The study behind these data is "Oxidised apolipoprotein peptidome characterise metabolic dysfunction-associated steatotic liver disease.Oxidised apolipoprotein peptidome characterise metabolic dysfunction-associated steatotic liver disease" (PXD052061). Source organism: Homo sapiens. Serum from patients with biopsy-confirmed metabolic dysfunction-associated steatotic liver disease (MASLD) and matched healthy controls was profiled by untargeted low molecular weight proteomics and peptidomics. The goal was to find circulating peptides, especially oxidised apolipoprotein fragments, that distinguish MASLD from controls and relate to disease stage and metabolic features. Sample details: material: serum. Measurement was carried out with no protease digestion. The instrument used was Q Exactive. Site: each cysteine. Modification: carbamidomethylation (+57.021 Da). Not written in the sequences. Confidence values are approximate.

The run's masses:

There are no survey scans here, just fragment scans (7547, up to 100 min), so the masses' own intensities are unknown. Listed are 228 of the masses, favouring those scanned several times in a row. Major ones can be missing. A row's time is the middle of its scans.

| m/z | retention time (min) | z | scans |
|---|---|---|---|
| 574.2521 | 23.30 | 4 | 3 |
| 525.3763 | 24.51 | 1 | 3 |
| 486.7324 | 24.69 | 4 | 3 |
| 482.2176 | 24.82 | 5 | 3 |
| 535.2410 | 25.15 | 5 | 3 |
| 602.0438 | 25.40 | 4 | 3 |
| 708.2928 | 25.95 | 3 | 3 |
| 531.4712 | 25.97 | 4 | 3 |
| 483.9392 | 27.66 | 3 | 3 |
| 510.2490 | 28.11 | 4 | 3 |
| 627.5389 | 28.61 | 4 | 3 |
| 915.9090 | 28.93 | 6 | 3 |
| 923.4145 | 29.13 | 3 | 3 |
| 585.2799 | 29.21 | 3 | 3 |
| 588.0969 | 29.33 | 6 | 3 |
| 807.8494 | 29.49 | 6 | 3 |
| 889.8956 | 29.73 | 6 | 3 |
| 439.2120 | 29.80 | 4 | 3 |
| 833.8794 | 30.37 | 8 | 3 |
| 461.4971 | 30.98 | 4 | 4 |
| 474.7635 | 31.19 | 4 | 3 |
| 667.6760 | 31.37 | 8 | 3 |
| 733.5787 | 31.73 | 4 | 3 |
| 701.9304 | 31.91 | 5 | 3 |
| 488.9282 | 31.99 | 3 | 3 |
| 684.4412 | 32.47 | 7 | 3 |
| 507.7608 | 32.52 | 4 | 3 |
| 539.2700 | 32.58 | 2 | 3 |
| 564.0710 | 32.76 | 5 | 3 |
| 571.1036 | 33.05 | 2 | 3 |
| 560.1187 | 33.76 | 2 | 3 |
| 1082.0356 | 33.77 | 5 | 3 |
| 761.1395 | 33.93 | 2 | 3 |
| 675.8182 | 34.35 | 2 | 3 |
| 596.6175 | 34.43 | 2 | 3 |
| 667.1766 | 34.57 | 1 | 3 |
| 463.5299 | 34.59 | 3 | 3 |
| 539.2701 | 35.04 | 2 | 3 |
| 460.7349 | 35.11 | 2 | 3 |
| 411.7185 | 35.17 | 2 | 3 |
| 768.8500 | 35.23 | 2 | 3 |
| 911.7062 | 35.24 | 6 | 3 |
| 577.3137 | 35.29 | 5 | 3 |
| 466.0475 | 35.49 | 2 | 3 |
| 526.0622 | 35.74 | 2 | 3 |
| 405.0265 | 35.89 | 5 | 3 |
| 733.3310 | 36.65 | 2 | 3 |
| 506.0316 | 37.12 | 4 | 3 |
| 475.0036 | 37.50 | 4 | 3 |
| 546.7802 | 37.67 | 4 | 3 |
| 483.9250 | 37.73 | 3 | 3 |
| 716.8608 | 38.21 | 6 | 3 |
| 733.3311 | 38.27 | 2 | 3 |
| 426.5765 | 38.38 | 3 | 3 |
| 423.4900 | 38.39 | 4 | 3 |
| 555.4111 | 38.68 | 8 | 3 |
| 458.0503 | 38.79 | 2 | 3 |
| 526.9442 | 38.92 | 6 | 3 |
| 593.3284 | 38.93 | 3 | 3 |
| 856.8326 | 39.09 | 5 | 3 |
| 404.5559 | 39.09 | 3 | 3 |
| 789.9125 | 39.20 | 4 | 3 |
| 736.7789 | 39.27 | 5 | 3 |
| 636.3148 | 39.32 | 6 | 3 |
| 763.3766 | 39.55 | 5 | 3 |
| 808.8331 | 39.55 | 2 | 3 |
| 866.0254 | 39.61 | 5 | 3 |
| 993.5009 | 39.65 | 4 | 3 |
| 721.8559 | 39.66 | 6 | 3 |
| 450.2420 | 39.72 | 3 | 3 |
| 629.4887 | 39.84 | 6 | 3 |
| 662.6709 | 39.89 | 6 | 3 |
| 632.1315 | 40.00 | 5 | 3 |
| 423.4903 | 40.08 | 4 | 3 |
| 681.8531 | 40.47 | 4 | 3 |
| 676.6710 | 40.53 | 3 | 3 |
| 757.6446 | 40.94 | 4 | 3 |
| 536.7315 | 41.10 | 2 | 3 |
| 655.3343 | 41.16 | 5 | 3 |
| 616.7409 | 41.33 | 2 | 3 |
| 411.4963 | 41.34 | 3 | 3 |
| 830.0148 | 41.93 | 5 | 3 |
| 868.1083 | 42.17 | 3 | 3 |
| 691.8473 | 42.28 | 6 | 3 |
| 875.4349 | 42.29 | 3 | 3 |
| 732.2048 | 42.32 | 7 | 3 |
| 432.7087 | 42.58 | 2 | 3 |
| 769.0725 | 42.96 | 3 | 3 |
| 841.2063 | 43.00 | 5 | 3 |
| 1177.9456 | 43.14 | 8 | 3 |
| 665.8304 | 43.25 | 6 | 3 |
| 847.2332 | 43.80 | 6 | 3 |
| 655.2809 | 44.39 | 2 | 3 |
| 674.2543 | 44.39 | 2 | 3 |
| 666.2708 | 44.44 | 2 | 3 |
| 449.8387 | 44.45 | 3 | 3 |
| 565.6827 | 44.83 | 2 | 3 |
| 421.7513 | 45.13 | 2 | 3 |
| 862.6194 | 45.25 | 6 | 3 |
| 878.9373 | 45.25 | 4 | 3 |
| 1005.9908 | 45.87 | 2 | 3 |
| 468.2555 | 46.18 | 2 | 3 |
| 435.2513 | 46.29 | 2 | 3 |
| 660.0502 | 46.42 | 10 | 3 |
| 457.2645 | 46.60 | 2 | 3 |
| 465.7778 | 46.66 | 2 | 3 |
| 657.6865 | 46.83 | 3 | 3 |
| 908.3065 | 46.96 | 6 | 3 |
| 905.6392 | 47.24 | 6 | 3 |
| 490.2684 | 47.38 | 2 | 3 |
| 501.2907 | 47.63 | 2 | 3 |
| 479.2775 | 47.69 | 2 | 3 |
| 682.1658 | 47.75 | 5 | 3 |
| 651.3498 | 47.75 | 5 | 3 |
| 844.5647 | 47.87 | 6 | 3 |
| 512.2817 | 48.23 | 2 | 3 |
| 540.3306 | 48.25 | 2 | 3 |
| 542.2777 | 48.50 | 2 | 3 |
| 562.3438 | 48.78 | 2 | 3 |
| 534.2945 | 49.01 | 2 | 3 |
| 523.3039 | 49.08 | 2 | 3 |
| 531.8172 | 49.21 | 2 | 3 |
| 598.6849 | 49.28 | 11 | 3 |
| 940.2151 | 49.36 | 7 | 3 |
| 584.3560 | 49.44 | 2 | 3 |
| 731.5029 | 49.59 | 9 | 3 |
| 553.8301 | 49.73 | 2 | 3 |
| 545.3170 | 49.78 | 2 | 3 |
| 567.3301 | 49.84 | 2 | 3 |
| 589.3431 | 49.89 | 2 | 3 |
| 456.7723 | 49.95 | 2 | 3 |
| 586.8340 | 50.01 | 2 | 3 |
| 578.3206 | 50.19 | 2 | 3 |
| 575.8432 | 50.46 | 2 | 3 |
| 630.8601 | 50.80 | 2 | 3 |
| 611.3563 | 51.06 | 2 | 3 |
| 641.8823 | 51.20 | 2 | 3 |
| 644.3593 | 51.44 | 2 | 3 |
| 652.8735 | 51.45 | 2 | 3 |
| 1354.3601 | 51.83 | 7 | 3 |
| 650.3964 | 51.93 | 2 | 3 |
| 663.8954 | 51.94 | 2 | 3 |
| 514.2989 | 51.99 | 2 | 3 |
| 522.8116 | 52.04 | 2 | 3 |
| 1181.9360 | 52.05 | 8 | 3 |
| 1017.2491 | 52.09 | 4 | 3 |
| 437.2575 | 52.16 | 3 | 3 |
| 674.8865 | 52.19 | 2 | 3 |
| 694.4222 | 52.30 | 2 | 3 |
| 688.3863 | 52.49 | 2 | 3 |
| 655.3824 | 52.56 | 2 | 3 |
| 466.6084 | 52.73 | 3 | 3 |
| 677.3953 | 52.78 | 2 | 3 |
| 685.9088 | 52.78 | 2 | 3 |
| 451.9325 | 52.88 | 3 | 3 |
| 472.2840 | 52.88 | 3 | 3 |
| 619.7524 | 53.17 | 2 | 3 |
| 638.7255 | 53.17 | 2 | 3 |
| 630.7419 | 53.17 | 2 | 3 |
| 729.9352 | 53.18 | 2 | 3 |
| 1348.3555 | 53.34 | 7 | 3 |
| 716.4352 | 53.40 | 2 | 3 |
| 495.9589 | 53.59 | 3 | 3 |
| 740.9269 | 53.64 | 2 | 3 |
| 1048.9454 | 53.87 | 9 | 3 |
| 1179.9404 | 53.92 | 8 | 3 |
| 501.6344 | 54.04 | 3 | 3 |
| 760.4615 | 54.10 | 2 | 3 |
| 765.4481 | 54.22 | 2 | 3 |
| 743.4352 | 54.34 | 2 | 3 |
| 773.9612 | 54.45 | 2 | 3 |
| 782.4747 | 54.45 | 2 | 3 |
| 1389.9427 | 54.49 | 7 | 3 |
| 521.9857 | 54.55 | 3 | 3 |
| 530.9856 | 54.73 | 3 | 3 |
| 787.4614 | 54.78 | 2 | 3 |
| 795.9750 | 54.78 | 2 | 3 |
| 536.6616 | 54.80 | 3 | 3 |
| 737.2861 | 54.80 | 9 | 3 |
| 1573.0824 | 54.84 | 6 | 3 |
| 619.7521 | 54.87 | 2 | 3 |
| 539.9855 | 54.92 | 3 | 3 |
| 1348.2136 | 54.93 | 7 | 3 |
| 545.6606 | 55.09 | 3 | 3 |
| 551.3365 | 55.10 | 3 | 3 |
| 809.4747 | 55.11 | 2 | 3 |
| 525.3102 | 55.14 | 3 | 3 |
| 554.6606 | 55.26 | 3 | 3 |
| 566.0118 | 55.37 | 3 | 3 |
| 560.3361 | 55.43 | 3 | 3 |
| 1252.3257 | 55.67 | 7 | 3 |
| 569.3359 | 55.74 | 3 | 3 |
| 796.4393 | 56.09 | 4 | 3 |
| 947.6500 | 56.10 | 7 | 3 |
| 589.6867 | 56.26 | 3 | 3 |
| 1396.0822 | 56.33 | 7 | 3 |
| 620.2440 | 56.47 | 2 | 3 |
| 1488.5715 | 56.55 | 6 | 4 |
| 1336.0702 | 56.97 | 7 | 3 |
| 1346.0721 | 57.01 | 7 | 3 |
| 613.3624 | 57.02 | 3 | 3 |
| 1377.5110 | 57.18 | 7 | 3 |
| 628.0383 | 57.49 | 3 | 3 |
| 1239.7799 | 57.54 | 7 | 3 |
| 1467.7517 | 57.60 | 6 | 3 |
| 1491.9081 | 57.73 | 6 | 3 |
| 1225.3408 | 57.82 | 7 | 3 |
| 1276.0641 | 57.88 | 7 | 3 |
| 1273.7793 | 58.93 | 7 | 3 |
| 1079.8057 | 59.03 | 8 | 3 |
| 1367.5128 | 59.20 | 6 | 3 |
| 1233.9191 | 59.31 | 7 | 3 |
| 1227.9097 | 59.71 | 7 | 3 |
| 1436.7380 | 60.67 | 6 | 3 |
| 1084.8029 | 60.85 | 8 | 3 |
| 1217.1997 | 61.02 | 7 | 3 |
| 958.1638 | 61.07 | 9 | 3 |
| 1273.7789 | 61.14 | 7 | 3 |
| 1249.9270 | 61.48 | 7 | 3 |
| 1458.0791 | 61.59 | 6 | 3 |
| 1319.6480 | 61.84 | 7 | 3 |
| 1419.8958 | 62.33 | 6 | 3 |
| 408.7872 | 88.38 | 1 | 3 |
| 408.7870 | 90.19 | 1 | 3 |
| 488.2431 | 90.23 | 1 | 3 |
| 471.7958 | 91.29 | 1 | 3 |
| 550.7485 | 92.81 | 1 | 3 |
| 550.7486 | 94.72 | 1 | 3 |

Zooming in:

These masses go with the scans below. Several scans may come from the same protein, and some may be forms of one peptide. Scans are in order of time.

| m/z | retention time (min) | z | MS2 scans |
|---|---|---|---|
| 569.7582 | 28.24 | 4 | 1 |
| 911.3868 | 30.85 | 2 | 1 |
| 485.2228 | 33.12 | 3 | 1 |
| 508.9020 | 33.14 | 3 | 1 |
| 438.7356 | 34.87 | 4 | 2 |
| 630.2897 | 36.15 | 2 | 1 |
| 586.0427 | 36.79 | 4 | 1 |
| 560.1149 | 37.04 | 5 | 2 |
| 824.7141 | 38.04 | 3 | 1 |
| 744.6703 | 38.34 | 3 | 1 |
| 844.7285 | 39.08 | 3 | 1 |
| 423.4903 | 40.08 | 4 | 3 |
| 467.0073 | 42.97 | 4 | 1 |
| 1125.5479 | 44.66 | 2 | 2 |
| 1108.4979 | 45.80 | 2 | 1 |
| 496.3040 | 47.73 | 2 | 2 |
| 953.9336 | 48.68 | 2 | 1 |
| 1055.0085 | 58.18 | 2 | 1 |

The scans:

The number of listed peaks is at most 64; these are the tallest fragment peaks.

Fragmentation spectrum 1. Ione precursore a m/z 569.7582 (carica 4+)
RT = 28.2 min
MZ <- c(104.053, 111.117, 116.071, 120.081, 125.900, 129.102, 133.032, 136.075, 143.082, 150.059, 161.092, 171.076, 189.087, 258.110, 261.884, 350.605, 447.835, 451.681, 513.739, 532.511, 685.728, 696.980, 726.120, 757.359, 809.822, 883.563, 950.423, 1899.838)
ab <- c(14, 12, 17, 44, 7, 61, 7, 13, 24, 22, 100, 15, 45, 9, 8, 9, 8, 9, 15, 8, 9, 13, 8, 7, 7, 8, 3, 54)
Peak assignments: 136.08 (Imm-Y); 161.09 (a2); 171.08 (b2-H2O); 189.09 (b2); 258.11 (internal EQ); 950.42 (b16^2+); 1899.84 (b16)
Best hit: TSTSRSRQLSLCDDYEEQT
Confidence: low, 60%

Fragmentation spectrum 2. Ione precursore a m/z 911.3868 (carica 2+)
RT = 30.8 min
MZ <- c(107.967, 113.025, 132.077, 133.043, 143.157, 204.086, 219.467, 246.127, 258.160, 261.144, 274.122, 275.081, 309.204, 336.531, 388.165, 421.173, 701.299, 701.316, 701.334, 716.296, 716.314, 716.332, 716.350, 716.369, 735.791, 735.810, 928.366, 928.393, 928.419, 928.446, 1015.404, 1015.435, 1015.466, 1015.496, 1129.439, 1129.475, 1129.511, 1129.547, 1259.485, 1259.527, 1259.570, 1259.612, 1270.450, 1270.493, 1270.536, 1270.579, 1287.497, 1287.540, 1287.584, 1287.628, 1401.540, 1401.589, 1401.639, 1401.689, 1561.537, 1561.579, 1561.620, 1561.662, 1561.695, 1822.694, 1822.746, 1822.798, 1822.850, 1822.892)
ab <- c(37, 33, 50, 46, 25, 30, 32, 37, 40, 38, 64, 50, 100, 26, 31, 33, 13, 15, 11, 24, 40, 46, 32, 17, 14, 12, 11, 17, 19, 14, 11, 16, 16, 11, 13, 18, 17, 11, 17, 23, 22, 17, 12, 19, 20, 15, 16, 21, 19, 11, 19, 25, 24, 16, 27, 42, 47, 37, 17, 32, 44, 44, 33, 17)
Peak assignments: 133.04 (Imm-C(cam)); 258.16 (a2); 261.14 (y2); 421.17 (y3); 701.30 (b12^2+); 716.33 (b5); 1015.44 (b8); 1129.48 (b9); 1270.54 (b11-NH3); 1287.54 (b11); 1401.59 (b12); 1561.62 (b13)
Best hit: WVRCNPDSNSANCLE
Confidence: high, 99%

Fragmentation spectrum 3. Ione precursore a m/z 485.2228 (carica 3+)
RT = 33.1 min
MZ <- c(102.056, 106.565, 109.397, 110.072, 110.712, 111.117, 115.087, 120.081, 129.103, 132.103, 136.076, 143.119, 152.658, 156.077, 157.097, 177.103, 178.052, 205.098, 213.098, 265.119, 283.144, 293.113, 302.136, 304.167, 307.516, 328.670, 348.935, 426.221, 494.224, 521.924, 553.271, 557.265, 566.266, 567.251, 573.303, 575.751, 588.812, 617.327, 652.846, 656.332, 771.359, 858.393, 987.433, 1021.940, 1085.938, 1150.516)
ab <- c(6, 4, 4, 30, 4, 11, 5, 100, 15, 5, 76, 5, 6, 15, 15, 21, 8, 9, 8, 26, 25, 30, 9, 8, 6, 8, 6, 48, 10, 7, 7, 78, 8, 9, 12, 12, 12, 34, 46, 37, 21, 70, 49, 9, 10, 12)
Peak assignments: 102.06 (Imm-E); 110.07 (Imm-H); 120.08 (Imm-F); 129.10 (a2); 136.08 (Imm-Y); 156.08 (y1); 157.10 (b2); 205.10 (y4-NH3^2+); 213.10 (y2); 265.12 (internal YE-CO); 293.11 (internal YE); 302.14 (internal SDV); 304.17 (b3); 328.67 (y6^2+); 426.22 (y4); 494.22 (y9^2+); 557.27 (y5); 575.75 (y10^2+); 656.33 (y6); 771.36 (y7); 858.39 (y8); 987.43 (y9)
Best hit: VGFYESDVMGRGH
Confidence: high, 99%

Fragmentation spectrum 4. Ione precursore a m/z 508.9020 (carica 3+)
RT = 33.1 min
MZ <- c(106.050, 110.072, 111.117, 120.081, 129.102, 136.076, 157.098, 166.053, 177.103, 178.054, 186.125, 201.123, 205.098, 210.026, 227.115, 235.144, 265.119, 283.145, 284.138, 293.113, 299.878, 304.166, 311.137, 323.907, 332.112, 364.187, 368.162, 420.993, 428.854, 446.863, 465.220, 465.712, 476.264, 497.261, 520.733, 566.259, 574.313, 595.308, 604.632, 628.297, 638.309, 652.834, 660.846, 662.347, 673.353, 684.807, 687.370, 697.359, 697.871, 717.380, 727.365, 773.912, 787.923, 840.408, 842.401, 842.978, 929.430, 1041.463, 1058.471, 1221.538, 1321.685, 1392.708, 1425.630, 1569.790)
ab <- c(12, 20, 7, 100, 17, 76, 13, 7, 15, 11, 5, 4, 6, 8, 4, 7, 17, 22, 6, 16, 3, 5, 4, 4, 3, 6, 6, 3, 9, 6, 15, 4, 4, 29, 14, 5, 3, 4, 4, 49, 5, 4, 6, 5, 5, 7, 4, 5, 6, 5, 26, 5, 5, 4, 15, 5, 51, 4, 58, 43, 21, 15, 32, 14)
Against scan 3, this peptide measures about 71.04 Da heavier. Recurring here: scan 3's b2 and b3. Shifted by that mass: scan 3's y1 to 227.12 (y2 here), y2 to 284.14 (y3 here), y4 to 497.26 (y5 here), y5 to 628.30 (y6 here), y6 to 727.37 (y7 here).
Peak assignments: 110.07 (Imm-H); 120.08 (Imm-F); 129.10 (a2); 136.08 (Imm-Y); 157.10 (b2); 177.10 (internal GF-CO); 205.10 (internal GF); 227.12 (y2); 265.12 (internal YE-CO); 284.14 (y3); 293.11 (internal YE); 304.17 (b3); 332.11 (internal ESD); 364.19 (y7^2+); 368.16 (internal GFY); 465.22 (y9^2+); 497.26 (y5); 520.73 (y10-H2O^2+); 628.30 (y6); 684.81 (y12^2+); 727.37 (y7); 842.40 (y8); 929.43 (y9); 1058.47 (y10); 1221.54 (y11); 1425.63 (y13)
Best hit: VGFYESDVMGRGHA
Confidence: high, 99%

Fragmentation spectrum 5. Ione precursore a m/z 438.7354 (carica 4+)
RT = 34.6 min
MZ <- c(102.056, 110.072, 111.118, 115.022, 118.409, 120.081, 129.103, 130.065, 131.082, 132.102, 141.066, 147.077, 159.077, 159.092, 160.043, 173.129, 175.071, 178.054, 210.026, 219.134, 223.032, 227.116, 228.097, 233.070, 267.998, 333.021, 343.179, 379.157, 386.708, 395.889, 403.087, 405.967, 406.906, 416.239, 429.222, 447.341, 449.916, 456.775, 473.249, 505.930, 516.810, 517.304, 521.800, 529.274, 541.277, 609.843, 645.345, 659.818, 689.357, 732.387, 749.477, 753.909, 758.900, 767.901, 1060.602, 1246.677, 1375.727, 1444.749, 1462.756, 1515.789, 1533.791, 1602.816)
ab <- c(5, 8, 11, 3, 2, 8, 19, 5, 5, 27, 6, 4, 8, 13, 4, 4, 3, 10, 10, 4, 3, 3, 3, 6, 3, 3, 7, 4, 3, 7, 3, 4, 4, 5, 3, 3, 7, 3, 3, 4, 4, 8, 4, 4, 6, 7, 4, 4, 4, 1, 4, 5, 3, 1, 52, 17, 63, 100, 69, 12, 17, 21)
Peak assignments: 102.06 (Imm-E); 110.07 (Imm-H); 131.08 (internal SA-CO); 132.10 (y1); 141.07 (internal SA-H2O); 147.08 (a2); 159.08 (internal SA); 159.09 (Imm-W); 175.07 (b2); 219.13 (y2); 517.30 (b5); 521.80 (b9-H2O^2+); 541.28 (y9-NH3^2+); 1060.60 (b9); 1246.68 (b10); 1375.73 (b11); 1444.75 (b12-H2O); 1462.76 (b12); 1515.79 (b13-H2O); 1533.79 (b13); 1602.82 (b14-H2O)
Best hit: SSKITHRIHWESASL
Confidence: high, 99%

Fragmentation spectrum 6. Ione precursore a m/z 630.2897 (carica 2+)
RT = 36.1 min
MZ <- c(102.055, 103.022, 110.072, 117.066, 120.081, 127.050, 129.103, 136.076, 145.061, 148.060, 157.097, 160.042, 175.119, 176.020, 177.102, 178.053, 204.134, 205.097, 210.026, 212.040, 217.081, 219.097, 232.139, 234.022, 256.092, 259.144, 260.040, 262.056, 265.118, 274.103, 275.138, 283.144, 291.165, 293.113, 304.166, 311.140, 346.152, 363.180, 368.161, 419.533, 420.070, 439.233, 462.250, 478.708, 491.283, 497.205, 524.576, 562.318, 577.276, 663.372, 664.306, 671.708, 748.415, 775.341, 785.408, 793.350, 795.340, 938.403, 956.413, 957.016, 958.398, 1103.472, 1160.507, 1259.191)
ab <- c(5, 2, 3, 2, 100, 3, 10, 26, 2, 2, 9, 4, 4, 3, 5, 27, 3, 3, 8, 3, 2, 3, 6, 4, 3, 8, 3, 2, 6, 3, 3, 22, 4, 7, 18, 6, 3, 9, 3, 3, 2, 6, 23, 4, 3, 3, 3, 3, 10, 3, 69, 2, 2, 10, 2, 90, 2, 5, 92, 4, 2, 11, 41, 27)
Compared with scan 3, this peptide measures about 194.08 Da lighter. Shared peaks include that scan's b2 and b3. Shifted by that mass: that scan's y4 to 232.14 (y2 here), y5 to 363.18 (y3 here), y6 to 462.25 (y4 here), y7 to 577.28 (y5 here), y8 to 664.31 (y6 here).
Peak assignments: 102.06 (Imm-E); 120.08 (Imm-F); 129.10 (a2); 136.08 (Imm-Y); 157.10 (b2); 175.12 (y1); 177.10 (internal GF-CO); 205.10 (internal GF); 217.08 (internal ES); 232.14 (y2); 265.12 (internal YE-CO); 283.14 (internal FY-CO); 293.11 (internal YE); 304.17 (b3); 311.14 (internal FY); 346.15 (y3-NH3); 363.18 (y3); 368.16 (internal GFY); 462.25 (y4); 478.71 (y8^2+); 497.21 (internal GFYE); 577.28 (y5); 664.31 (y6); 775.34 (y7-H2O); 793.35 (y7); 938.40 (y8-H2O); 956.41 (y8); 1103.47 (y9); 1160.51 (y10)
Best hit: VGFYESDVMGR
Confidence: high, 99%

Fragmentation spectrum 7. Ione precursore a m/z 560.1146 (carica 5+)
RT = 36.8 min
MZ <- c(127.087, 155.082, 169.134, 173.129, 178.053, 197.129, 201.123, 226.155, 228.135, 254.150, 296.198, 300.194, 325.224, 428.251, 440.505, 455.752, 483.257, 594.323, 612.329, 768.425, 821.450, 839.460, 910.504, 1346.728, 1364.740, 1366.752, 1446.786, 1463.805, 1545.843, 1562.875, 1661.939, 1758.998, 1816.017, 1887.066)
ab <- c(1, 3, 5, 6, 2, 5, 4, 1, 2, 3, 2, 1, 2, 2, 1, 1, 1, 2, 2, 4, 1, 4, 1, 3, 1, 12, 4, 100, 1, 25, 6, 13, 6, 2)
Peak assignments: 228.14 (b2); 428.25 (y4-NH3); 821.45 (b7-H2O); 839.46 (b7); 910.50 (b8); 1887.07 (y16)
Best hit: INQELIQAKKLLQDISEARCKGLQ
Confidence: low, 60%

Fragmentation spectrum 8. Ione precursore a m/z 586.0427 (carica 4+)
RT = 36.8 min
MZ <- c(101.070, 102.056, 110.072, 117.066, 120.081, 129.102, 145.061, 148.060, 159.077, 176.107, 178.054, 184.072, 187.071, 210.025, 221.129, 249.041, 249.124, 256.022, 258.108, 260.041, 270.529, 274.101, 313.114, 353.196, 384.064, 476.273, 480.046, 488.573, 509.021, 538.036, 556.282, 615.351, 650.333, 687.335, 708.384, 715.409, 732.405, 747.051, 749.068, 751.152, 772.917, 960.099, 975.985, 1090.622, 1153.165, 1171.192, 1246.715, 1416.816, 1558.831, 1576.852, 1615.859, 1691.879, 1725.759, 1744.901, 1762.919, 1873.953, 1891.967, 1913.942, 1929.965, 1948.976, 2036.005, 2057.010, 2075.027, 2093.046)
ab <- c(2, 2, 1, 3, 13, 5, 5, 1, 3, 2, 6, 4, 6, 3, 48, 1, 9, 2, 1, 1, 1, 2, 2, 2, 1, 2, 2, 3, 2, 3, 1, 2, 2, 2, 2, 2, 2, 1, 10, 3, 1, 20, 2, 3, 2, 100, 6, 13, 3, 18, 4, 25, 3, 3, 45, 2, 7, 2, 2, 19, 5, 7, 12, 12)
Peak assignments: 102.06 (Imm-E); 117.07 (internal GS-CO); 120.08 (Imm-F); 145.06 (internal GS); 148.06 (y1); 159.08 (internal GE-CO); 187.07 (internal GE); 221.13 (a2); 249.12 (b2); 258.11 (internal GEA); 274.10 (internal SGE); 476.27 (y4); 615.35 (y10-NH3^2+); 650.33 (y17^3+); 1090.62 (y9); 1246.72 (y10); 1416.82 (y12); 1558.83 (y13-H2O); 1576.85 (y13); 1691.88 (y14); 1744.90 (y15-H2O); 1762.92 (y15); 1873.95 (y16-H2O); 1891.97 (y16); 1948.98 (y17); 2036.01 (y18); 2075.03 (y19-H2O); 2093.05 (y19)
Best hit: TFGSGEADCGLRPLFEKKSLE
Confidence: high, 99%

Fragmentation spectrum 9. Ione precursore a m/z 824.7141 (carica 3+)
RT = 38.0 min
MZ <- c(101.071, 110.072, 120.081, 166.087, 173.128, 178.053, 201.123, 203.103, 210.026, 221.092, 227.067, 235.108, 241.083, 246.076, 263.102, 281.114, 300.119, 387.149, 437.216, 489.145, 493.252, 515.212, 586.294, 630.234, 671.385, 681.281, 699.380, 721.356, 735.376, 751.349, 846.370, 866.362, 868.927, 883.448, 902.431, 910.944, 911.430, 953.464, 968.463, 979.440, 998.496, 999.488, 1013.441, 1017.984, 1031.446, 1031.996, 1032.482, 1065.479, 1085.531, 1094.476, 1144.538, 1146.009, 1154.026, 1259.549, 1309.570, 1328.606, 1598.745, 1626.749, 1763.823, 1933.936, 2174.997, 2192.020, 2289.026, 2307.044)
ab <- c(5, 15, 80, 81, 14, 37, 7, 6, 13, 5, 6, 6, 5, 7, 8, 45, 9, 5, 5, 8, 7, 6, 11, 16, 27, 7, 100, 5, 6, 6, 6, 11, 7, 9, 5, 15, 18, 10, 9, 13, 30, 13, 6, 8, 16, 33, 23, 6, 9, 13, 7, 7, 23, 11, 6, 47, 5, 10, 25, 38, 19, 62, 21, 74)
Peak assignments: 101.07 (Imm-Q); 110.07 (Imm-H); 120.08 (Imm-F); 166.09 (y1); 173.13 (a2); 201.12 (b2); 263.10 (y2-H2O); 281.11 (y2); 300.12 (internal PSD); 387.15 (internal PSDS); 437.22 (internal HGLE); 515.21 (internal PSDSQ); 586.29 (b5); 630.23 (internal PSDSQD); 671.39 (a6); 699.38 (b6); 721.36 (b13^2+); 846.37 (y7); 883.45 (b8); 902.43 (b17-NH3^2+); 910.94 (b17^2+); 998.50 (b9); 1013.44 (y9-H2O); 1031.45 (y9); 1032.00 (b19^2+); 1085.53 (b10); 1144.54 (y10); 1154.03 (b21^2+); 1259.55 (y11); 1328.61 (b12); 1626.75 (b15); 1763.82 (b16); 1933.94 (b18); 2175.00 (b20-NH3); 2192.02 (b20); 2289.03 (b21-H2O); 2307.04 (b21)
Best hit: SLDRNLPSDSQDLGQHGLEEDF
Confidence: high, 99%

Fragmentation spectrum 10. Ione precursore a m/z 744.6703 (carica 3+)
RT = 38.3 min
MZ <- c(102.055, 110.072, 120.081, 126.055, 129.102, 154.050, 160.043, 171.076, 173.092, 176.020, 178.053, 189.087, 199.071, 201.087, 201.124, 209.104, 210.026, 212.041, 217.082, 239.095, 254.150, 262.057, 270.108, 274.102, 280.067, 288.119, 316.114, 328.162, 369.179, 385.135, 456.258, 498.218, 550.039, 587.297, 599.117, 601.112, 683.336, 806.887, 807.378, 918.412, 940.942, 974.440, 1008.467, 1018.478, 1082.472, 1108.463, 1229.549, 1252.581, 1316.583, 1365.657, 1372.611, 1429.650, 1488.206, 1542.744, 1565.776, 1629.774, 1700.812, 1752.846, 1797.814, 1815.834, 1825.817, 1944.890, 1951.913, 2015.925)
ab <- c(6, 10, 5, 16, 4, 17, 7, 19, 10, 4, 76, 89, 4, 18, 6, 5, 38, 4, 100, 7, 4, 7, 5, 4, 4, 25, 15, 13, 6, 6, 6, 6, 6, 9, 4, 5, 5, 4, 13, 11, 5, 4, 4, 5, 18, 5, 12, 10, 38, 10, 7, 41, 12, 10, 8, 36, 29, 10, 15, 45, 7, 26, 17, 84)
Peak assignments: 102.06 (y1-H2O); 110.07 (Imm-H); 120.08 (Imm-F); 173.09 (y2-H2O); 189.09 (a2); 199.07 (b2-H2O); 201.09 (internal EA); 201.12 (internal SL); 209.10 (internal HA); 217.08 (b2); 270.11 (b3-H2O); 274.10 (internal DAS); 288.12 (b3); 316.11 (internal AED); 328.16 (y3); 456.26 (y4); 587.30 (y5); 806.89 (y14-NH3^2+); 807.38 (y7); 918.41 (y8-NH3); 1008.47 (y18^2+); 1018.48 (y9-CH4SO); 1082.47 (y9); 1229.55 (y10); 1252.58 (y11-CH4SO); 1316.58 (y11); 1365.66 (y12-CH4SO); 1429.65 (y12); 1542.74 (y13); 1565.78 (y14-CH4SO); 1629.77 (y14); 1700.81 (y15); 1797.81 (y16-H2O); 1815.83 (y16); 1944.89 (y17); 1951.91 (y18-CH4SO); 2015.93 (y18)
Best hit: SEAEDASLLSFM(ox)QGYMKHAT
Confidence: high, 99%

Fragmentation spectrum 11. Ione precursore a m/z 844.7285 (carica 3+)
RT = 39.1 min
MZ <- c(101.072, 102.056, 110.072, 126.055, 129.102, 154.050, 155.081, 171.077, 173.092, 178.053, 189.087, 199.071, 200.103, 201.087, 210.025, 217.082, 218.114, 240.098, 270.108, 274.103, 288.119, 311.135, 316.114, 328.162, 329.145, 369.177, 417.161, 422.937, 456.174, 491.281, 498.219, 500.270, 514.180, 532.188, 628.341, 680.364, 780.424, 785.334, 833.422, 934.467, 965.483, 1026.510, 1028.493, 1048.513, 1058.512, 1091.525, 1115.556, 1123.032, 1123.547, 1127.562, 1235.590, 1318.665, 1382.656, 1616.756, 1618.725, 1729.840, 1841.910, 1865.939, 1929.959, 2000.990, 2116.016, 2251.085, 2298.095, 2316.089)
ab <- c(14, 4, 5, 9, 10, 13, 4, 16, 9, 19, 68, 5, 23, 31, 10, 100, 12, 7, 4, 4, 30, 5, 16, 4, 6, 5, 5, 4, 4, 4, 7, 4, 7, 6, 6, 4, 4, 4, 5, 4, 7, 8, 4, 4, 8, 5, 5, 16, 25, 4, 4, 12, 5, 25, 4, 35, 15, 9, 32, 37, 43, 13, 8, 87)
Against scan 10, the neutral mass is about 300.17 Da heavier. Shared peaks include that scan's b2 and b3. Shifted by that mass: that scan's y3 to 628.34 (y6 here), y9 to 1382.66 (y12 here), y11 to 1616.76 (y14 here), y12 to 1729.84 (y15 here), y14 to 1929.96 (y17 here).
Peak assignments: 101.07 (Imm-Q); 102.06 (Imm-E); 110.07 (Imm-H); 173.09 (y2-H2O); 189.09 (a2); 199.07 (b2-H2O); 201.09 (internal EA); 217.08 (b2); 270.11 (b3-H2O); 274.10 (internal DAS); 288.12 (b3); 316.11 (internal AED); 417.16 (b4); 491.28 (y5); 514.18 (b5-H2O); 532.19 (b5); 628.34 (y6); 785.33 (b8-H2O); 965.48 (y17^2+); 1026.51 (y19-CH4SO^2+); 1058.51 (y19^2+); 1123.03 (y20^2+); 1123.55 (y10); 1318.67 (y12-CH4SO); 1382.66 (y12); 1616.76 (y14); 1729.84 (y15); 1929.96 (y17); 2000.99 (y18); 2116.02 (y19); 2298.10 (y21-H2O); 2316.09 (y21)
Best hit: SEAEDASLLSFMQGYM(ox)KHATKTA
Confidence: high, 98%

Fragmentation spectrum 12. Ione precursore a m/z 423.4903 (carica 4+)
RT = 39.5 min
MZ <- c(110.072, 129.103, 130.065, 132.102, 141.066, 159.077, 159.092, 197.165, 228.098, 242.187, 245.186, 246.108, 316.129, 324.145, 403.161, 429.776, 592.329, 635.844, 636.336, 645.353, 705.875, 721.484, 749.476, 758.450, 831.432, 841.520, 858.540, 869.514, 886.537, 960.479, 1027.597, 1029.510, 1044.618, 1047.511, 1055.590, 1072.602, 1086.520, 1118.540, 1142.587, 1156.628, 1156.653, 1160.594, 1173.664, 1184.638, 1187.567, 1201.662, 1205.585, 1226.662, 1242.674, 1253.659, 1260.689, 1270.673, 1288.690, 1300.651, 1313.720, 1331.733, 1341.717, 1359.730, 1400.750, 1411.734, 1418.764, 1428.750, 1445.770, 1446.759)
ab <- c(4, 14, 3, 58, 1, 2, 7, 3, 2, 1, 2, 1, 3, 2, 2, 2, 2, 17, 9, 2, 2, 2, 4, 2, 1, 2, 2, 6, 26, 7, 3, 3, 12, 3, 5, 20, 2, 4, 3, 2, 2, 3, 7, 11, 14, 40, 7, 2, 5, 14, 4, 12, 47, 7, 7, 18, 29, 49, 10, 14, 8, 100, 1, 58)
Peak assignments: 110.07 (Imm-H); 132.10 (y1); 141.07 (internal SA-H2O); 159.08 (internal SA); 159.09 (Imm-W); 228.10 (internal SAS-H2O); 242.19 (b2); 245.19 (y2); 246.11 (internal SAS); 316.13 (internal WE); 324.15 (internal HW); 403.16 (internal WES); 592.33 (b9-H2O^2+); 635.84 (b10-H2O^2+); 636.34 (b10-NH3^2+); 721.48 (a6); 749.48 (b6); 858.54 (a7); 869.51 (b7-NH3); 886.54 (b7); 1055.59 (b8-NH3); 1173.66 (a9); 1184.64 (b9-NH3); 1201.66 (b9); 1260.69 (a10); 1270.67 (b10-H2O); 1288.69 (b10); 1331.73 (a11); 1341.72 (b11-H2O); 1359.73 (b11); 1418.76 (a12); 1428.75 (b12-H2O); 1446.76 (b12)
Best hit: KITHRIHWESASLL
Confidence: high, 99%

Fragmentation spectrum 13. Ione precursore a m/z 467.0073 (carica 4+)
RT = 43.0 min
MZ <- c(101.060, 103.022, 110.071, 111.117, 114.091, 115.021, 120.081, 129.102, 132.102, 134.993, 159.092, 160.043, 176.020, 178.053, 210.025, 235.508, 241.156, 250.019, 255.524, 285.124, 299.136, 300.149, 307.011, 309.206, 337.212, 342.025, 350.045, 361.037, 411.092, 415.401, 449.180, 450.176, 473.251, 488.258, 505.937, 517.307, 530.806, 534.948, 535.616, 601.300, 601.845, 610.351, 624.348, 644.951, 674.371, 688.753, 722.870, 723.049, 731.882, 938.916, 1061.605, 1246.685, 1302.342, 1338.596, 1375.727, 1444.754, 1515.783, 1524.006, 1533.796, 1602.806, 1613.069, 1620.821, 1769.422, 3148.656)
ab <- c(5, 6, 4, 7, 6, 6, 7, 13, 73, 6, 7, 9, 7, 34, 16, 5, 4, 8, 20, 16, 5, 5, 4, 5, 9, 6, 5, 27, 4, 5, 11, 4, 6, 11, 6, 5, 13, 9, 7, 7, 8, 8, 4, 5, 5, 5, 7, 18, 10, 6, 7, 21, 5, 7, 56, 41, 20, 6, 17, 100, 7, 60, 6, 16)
Against scan 5, the neutral mass is about 113.09 Da heavier. The peaks in common include scan 5's b10, b11, b13 and y1.
Peak assignments: 110.07 (Imm-H); 114.09 (y1-H2O); 132.10 (y1); 159.09 (Imm-W); 488.26 (b12^3+); 530.81 (b9^2+); 722.87 (b12-H2O^2+); 731.88 (b12^2+); 1246.69 (b10); 1375.73 (b11); 1444.75 (b12-H2O); 1515.78 (b13-H2O); 1533.80 (b13); 1602.81 (b14-H2O); 1620.82 (b14)
Best hit: SSKITHRIHWESASLL
Confidence: high, 99%

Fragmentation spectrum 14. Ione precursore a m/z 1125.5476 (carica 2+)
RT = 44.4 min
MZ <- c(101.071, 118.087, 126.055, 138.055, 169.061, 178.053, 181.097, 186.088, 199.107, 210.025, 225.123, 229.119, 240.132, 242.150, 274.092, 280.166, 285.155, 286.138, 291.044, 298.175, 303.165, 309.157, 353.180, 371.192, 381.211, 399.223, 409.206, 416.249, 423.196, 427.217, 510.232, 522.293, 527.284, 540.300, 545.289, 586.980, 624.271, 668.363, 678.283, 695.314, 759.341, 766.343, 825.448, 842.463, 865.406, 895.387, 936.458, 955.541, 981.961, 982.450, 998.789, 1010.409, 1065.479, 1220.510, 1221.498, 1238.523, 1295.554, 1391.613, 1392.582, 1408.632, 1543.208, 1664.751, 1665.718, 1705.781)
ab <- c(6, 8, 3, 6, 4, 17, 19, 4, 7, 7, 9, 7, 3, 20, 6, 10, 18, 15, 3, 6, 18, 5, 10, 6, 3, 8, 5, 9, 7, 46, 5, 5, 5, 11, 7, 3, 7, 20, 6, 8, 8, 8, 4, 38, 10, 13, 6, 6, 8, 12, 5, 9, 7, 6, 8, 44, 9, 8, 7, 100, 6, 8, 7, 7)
Peak assignments: 101.07 (Imm-Q); 118.09 (y1); 280.17 (internal PTV-H2O); 285.16 (y3-H2O); 286.14 (y3-NH3); 298.18 (internal PTV); 303.17 (y3); 309.16 (internal PPN); 353.18 (internal ELQ-H2O); 371.19 (internal ELQ); 399.22 (y4-NH3); 416.25 (y4); 423.20 (internal PPNN); 427.22 (internal DLPT); 510.23 (internal PPNNS); 527.28 (y5-H2O); 540.30 (internal PTVEL); 545.29 (y5); 624.27 (internal PPNNSN); 668.36 (internal PTVELQ); 825.45 (y8-NH3); 842.46 (y8); 865.41 (b9); 936.46 (b10); 955.54 (y9); 1065.48 (b11); 1295.55 (b13); 1391.61 (b14-NH3); 1408.63 (b14); 1705.78 (b17)
Best hit: AVPPNNSNAAEDDLPTVELQGV
Confidence: fairly high, 90%

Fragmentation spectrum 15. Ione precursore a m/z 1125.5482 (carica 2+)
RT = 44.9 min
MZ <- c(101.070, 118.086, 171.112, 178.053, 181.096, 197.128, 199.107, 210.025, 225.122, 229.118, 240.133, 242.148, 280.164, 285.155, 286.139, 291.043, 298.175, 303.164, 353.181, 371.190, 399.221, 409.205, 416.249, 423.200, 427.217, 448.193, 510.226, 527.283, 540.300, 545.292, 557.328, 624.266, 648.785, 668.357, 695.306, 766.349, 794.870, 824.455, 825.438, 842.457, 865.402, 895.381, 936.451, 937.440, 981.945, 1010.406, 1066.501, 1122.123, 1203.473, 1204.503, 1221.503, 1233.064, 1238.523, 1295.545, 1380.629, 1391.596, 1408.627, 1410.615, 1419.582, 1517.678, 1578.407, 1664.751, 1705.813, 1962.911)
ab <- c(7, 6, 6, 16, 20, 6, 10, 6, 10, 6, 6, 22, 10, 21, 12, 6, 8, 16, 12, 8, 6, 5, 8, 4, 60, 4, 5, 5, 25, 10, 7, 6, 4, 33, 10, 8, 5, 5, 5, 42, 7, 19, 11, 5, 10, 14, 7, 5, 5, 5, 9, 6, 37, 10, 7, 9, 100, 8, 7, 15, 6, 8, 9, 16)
The same precursor as scan 14. Recurring here: scan 14's b10, b13, b14, y1, y3, y4, y5 and y8.
Peak assignments: 101.07 (Imm-Q); 118.09 (y1); 171.11 (b2); 280.16 (internal PTV-H2O); 285.16 (y3-H2O); 286.14 (y3-NH3); 298.18 (internal PTV); 303.16 (y3); 353.18 (internal ELQ-H2O); 371.19 (internal ELQ); 399.22 (y4-NH3); 416.25 (y4); 423.20 (internal PPNN); 427.22 (internal DLPT); 510.23 (internal PPNNS); 527.28 (y5-H2O); 540.30 (internal PTVEL); 545.29 (y5); 668.36 (internal PTVELQ); 824.46 (y8-H2O); 825.44 (y8-NH3); 842.46 (y8); 936.45 (b10); 1295.55 (b13); 1380.63 (a14); 1391.60 (b14-NH3); 1408.63 (b14)
Best hit: AVPPNNSNAAEDDLPTVELQGV
Confidence: fairly high, 90%

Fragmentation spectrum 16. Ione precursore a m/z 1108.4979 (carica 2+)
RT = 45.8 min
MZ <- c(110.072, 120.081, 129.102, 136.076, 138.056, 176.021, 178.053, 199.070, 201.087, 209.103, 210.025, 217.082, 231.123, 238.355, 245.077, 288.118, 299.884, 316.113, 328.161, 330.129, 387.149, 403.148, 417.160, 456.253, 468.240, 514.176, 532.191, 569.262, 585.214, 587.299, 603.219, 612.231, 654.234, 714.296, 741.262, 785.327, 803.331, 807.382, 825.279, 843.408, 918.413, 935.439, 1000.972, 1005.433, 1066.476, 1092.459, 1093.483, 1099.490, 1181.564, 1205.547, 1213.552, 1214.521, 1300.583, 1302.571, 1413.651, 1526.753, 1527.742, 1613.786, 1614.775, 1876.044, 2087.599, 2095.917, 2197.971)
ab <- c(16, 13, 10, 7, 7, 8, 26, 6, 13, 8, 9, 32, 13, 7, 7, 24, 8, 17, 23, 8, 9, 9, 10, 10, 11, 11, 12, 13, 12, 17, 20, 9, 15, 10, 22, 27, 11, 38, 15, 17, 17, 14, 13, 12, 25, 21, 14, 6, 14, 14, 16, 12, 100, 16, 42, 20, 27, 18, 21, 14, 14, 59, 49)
Relative to scan 10, this peptide measures about 16.01 Da lighter. Shared peaks include that scan's b2, b3, y3, y4, y5 and y7. Shifted by that mass: that scan's y9 to 1066.48, y10 to 1213.55, y11 to 1300.58, y12 to 1413.65, y13 to 1526.75.
Peak assignments: 110.07 (Imm-H); 120.08 (Imm-F); 136.08 (Imm-Y); 199.07 (b2-H2O); 201.09 (internal EA); 209.10 (internal HA); 217.08 (b2); 245.08 (internal ED); 288.12 (b3); 316.11 (internal AED); 328.16 (y3); 330.13 (internal EAE); 387.15 (internal AEDA); 403.15 (internal EDAS); 417.16 (b4); 456.25 (y4); 468.24 (internal MKHA); 514.18 (b5-H2O); 532.19 (b5); 585.21 (b6-H2O); 587.30 (y5); 603.22 (b6); 785.33 (b8-H2O); 803.33 (b8); 807.38 (y7); 918.41 (y8-NH3); 935.44 (y8); 1066.48 (y9); 1099.49 (prec-H2O^2+); 1213.55 (y10); 1300.58 (y11); 1413.65 (y12); 1526.75 (y13); 1613.79 (y14)
Best hit: SEAEDASLLSFMQGYMKHAT
Confidence: fairly high, 90%

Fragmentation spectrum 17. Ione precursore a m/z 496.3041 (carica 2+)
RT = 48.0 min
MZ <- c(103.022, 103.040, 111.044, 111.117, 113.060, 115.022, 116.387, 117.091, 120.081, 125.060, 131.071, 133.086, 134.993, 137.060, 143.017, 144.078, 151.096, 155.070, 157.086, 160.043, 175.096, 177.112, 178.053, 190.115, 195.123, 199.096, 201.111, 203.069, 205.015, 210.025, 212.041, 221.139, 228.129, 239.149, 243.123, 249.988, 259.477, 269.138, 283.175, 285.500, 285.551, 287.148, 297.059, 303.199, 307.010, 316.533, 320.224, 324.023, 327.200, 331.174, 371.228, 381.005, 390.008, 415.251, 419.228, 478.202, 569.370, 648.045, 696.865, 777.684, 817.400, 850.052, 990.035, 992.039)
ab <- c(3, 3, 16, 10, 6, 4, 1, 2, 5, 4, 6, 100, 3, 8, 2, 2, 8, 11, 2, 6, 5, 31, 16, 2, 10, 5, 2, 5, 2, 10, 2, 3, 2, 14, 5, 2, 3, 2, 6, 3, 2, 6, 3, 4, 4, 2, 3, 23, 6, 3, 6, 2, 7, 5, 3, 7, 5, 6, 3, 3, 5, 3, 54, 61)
Peak assignments: nothing assigned
Best hit: no reliable match

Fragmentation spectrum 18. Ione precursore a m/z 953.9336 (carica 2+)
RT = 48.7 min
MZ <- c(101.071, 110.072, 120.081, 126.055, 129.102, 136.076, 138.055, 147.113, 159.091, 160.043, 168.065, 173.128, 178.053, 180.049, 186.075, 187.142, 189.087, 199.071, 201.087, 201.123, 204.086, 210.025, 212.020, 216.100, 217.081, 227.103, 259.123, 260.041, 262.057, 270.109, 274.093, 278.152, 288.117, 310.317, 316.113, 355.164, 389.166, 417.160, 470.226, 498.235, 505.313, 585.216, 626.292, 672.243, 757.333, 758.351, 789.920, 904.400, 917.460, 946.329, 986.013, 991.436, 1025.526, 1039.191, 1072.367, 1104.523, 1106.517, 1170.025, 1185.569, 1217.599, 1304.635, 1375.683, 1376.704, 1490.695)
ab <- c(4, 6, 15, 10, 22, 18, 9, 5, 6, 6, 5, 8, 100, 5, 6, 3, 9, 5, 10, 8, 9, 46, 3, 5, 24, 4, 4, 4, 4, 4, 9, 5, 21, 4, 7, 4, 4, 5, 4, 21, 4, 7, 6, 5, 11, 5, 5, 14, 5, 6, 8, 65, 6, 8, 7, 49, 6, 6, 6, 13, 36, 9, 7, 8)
Compared with scan 16, this peptide measures about 309.13 Da lighter. Recurring here: scan 16's b2, b3 and b4. Shifted by that mass: scan 16's y9 to 757.33 (y6 here), y11 to 991.44 (y8 here), y12 to 1104.52 (y9 here), y13 to 1217.60 (y10 here), y14 to 1304.64 (y11 here).
Peak assignments: 101.07 (Imm-Q); 120.08 (Imm-F); 129.10 (y1-H2O); 136.08 (Imm-Y); 147.11 (y1); 173.13 (internal SL-CO); 189.09 (a2); 199.07 (b2-H2O); 201.09 (internal EA); 201.12 (internal SL); 217.08 (b2); 270.11 (b3-H2O); 278.15 (y2); 288.12 (b3); 316.11 (internal AED); 389.17 (a4); 417.16 (b4); 498.24 (y4); 585.22 (b6-H2O); 626.29 (y5); 672.24 (b7-H2O); 757.33 (y6); 904.40 (y7); 991.44 (y8); 1104.52 (y9); 1217.60 (y10); 1304.64 (y11); 1375.68 (y12); 1490.70 (y13)
Best hit: SEAEDASLLSFMQGYMK
Confidence: high, 99%

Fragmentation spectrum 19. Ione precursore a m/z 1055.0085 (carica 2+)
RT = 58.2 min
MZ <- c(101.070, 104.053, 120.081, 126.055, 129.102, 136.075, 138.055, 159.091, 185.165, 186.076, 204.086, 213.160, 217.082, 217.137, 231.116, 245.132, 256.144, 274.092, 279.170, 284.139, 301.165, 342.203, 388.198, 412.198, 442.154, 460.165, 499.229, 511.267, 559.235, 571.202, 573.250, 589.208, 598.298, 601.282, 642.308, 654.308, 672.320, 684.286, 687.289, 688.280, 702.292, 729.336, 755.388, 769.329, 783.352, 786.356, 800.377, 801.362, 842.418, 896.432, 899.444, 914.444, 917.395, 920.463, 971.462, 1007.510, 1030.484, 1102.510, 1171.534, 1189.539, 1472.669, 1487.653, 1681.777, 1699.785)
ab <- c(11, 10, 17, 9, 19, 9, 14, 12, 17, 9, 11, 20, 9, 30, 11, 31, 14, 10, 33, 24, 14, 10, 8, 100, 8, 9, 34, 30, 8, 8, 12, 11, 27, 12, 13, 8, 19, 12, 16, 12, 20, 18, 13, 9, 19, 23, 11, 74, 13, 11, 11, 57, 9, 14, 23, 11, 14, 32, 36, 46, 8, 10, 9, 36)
Peak assignments: 101.07 (Imm-Q); 104.05 (Imm-M); 120.08 (Imm-F); 159.09 (Imm-W); 185.17 (a2); 213.16 (b2); 217.14 (internal ML-CO); 231.12 (internal VM); 245.13 (internal ML); 256.14 (internal PW-CO); 279.17 (y2); 284.14 (internal PW); 342.20 (b3); 412.20 (internal PWQ); 499.23 (internal SPWQ); 511.27 (internal PWQV); 601.28 (b6); 642.31 (internal PWQVM); 654.31 (b7-H2O); 672.32 (b7); 755.39 (internal PWQVML); 783.35 (b8-H2O); 801.36 (b8); 896.43 (b9-H2O); 914.44 (b9); 920.46 (y7); 971.46 (b10); 1007.51 (y8); 1102.51 (b11); 1171.53 (b12-H2O); 1189.54 (b12); 1472.67 (b14); 1681.78 (b16-H2O); 1699.79 (b16)
Best hit: IVEGSDAEIGMSPWQVMLF
Confidence: high, 99%

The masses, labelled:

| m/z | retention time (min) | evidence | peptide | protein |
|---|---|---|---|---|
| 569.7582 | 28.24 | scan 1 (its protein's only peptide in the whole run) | TSTSRSRQLSLCDDYEEQT (uncertain) | KCNV2, if the peptide is right (rests on one peptide) |
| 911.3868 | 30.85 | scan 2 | WVRCNPDSNSANCLE | SRGN |
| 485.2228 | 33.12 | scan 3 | VGFYESDVMGRGH | A2M |
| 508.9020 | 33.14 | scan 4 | VGFYESDVMGRGHA | A2M |
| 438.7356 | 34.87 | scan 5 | SSKITHRIHWESASL | C3 |
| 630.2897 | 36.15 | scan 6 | VGFYESDVMGR | A2M |
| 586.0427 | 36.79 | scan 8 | TFGSGEADCGLRPLFEKKSLE | F2 |
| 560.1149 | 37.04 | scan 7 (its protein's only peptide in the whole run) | INQELIQAKKLLQDISEARCKGLQ (uncertain) | RNF213, if the peptide is right (rests on one peptide) |
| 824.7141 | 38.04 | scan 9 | SLDRNLPSDSQDLGQHGLEEDF | SRGN |
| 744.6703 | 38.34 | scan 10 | SEAEDASLLSFM(ox)QGYMKHAT | APOC3 |
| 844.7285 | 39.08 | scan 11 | SEAEDASLLSFMQGYM(ox)KHATKTA | APOC3 |
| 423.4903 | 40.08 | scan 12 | KITHRIHWESASLL | C3 |
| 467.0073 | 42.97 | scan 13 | SSKITHRIHWESASLL | C3 |
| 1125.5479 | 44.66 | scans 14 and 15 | AVPPNNSNAAEDDLPTVELQGV | F13A1 |
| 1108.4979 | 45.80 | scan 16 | SEAEDASLLSFMQGYMKHAT | APOC3 |
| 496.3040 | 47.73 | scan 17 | likely an ethoxylated polymer, in a series 44.026 Da apart in neutral mass | - |
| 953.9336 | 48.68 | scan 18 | SEAEDASLLSFMQGYMK | APOC3 |
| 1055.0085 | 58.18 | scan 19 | IVEGSDAEIGMSPWQVMLF | F2 |

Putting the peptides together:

- Scans 2 and 9: 2 peptides of Serglycin (SRGN, P10124). These scans cover residues 37-51 and 135-156 of its 158 residues.
- Scans 3, 4 and 6: 3 peptides of Alpha-2-macroglobulin (A2M, P01023). These scans cover residues 705-718 of its 1474 residues.
- Scans 5, 12 and 13: 3 peptides of Complement C3 (C3, P01024). These scans cover residues 1304-1319 of its 1663 residues.
- Scans 8 and 19: 2 peptides of Prothrombin (F2, P00734). These scans cover residues 328-348 and 364-382 of its 622 residues.
- Scans 10, 11, 16 and 18: 3 peptides of Apolipoprotein C-III (APOC3, P02656). These scans cover residues 21-43 of its 99 residues.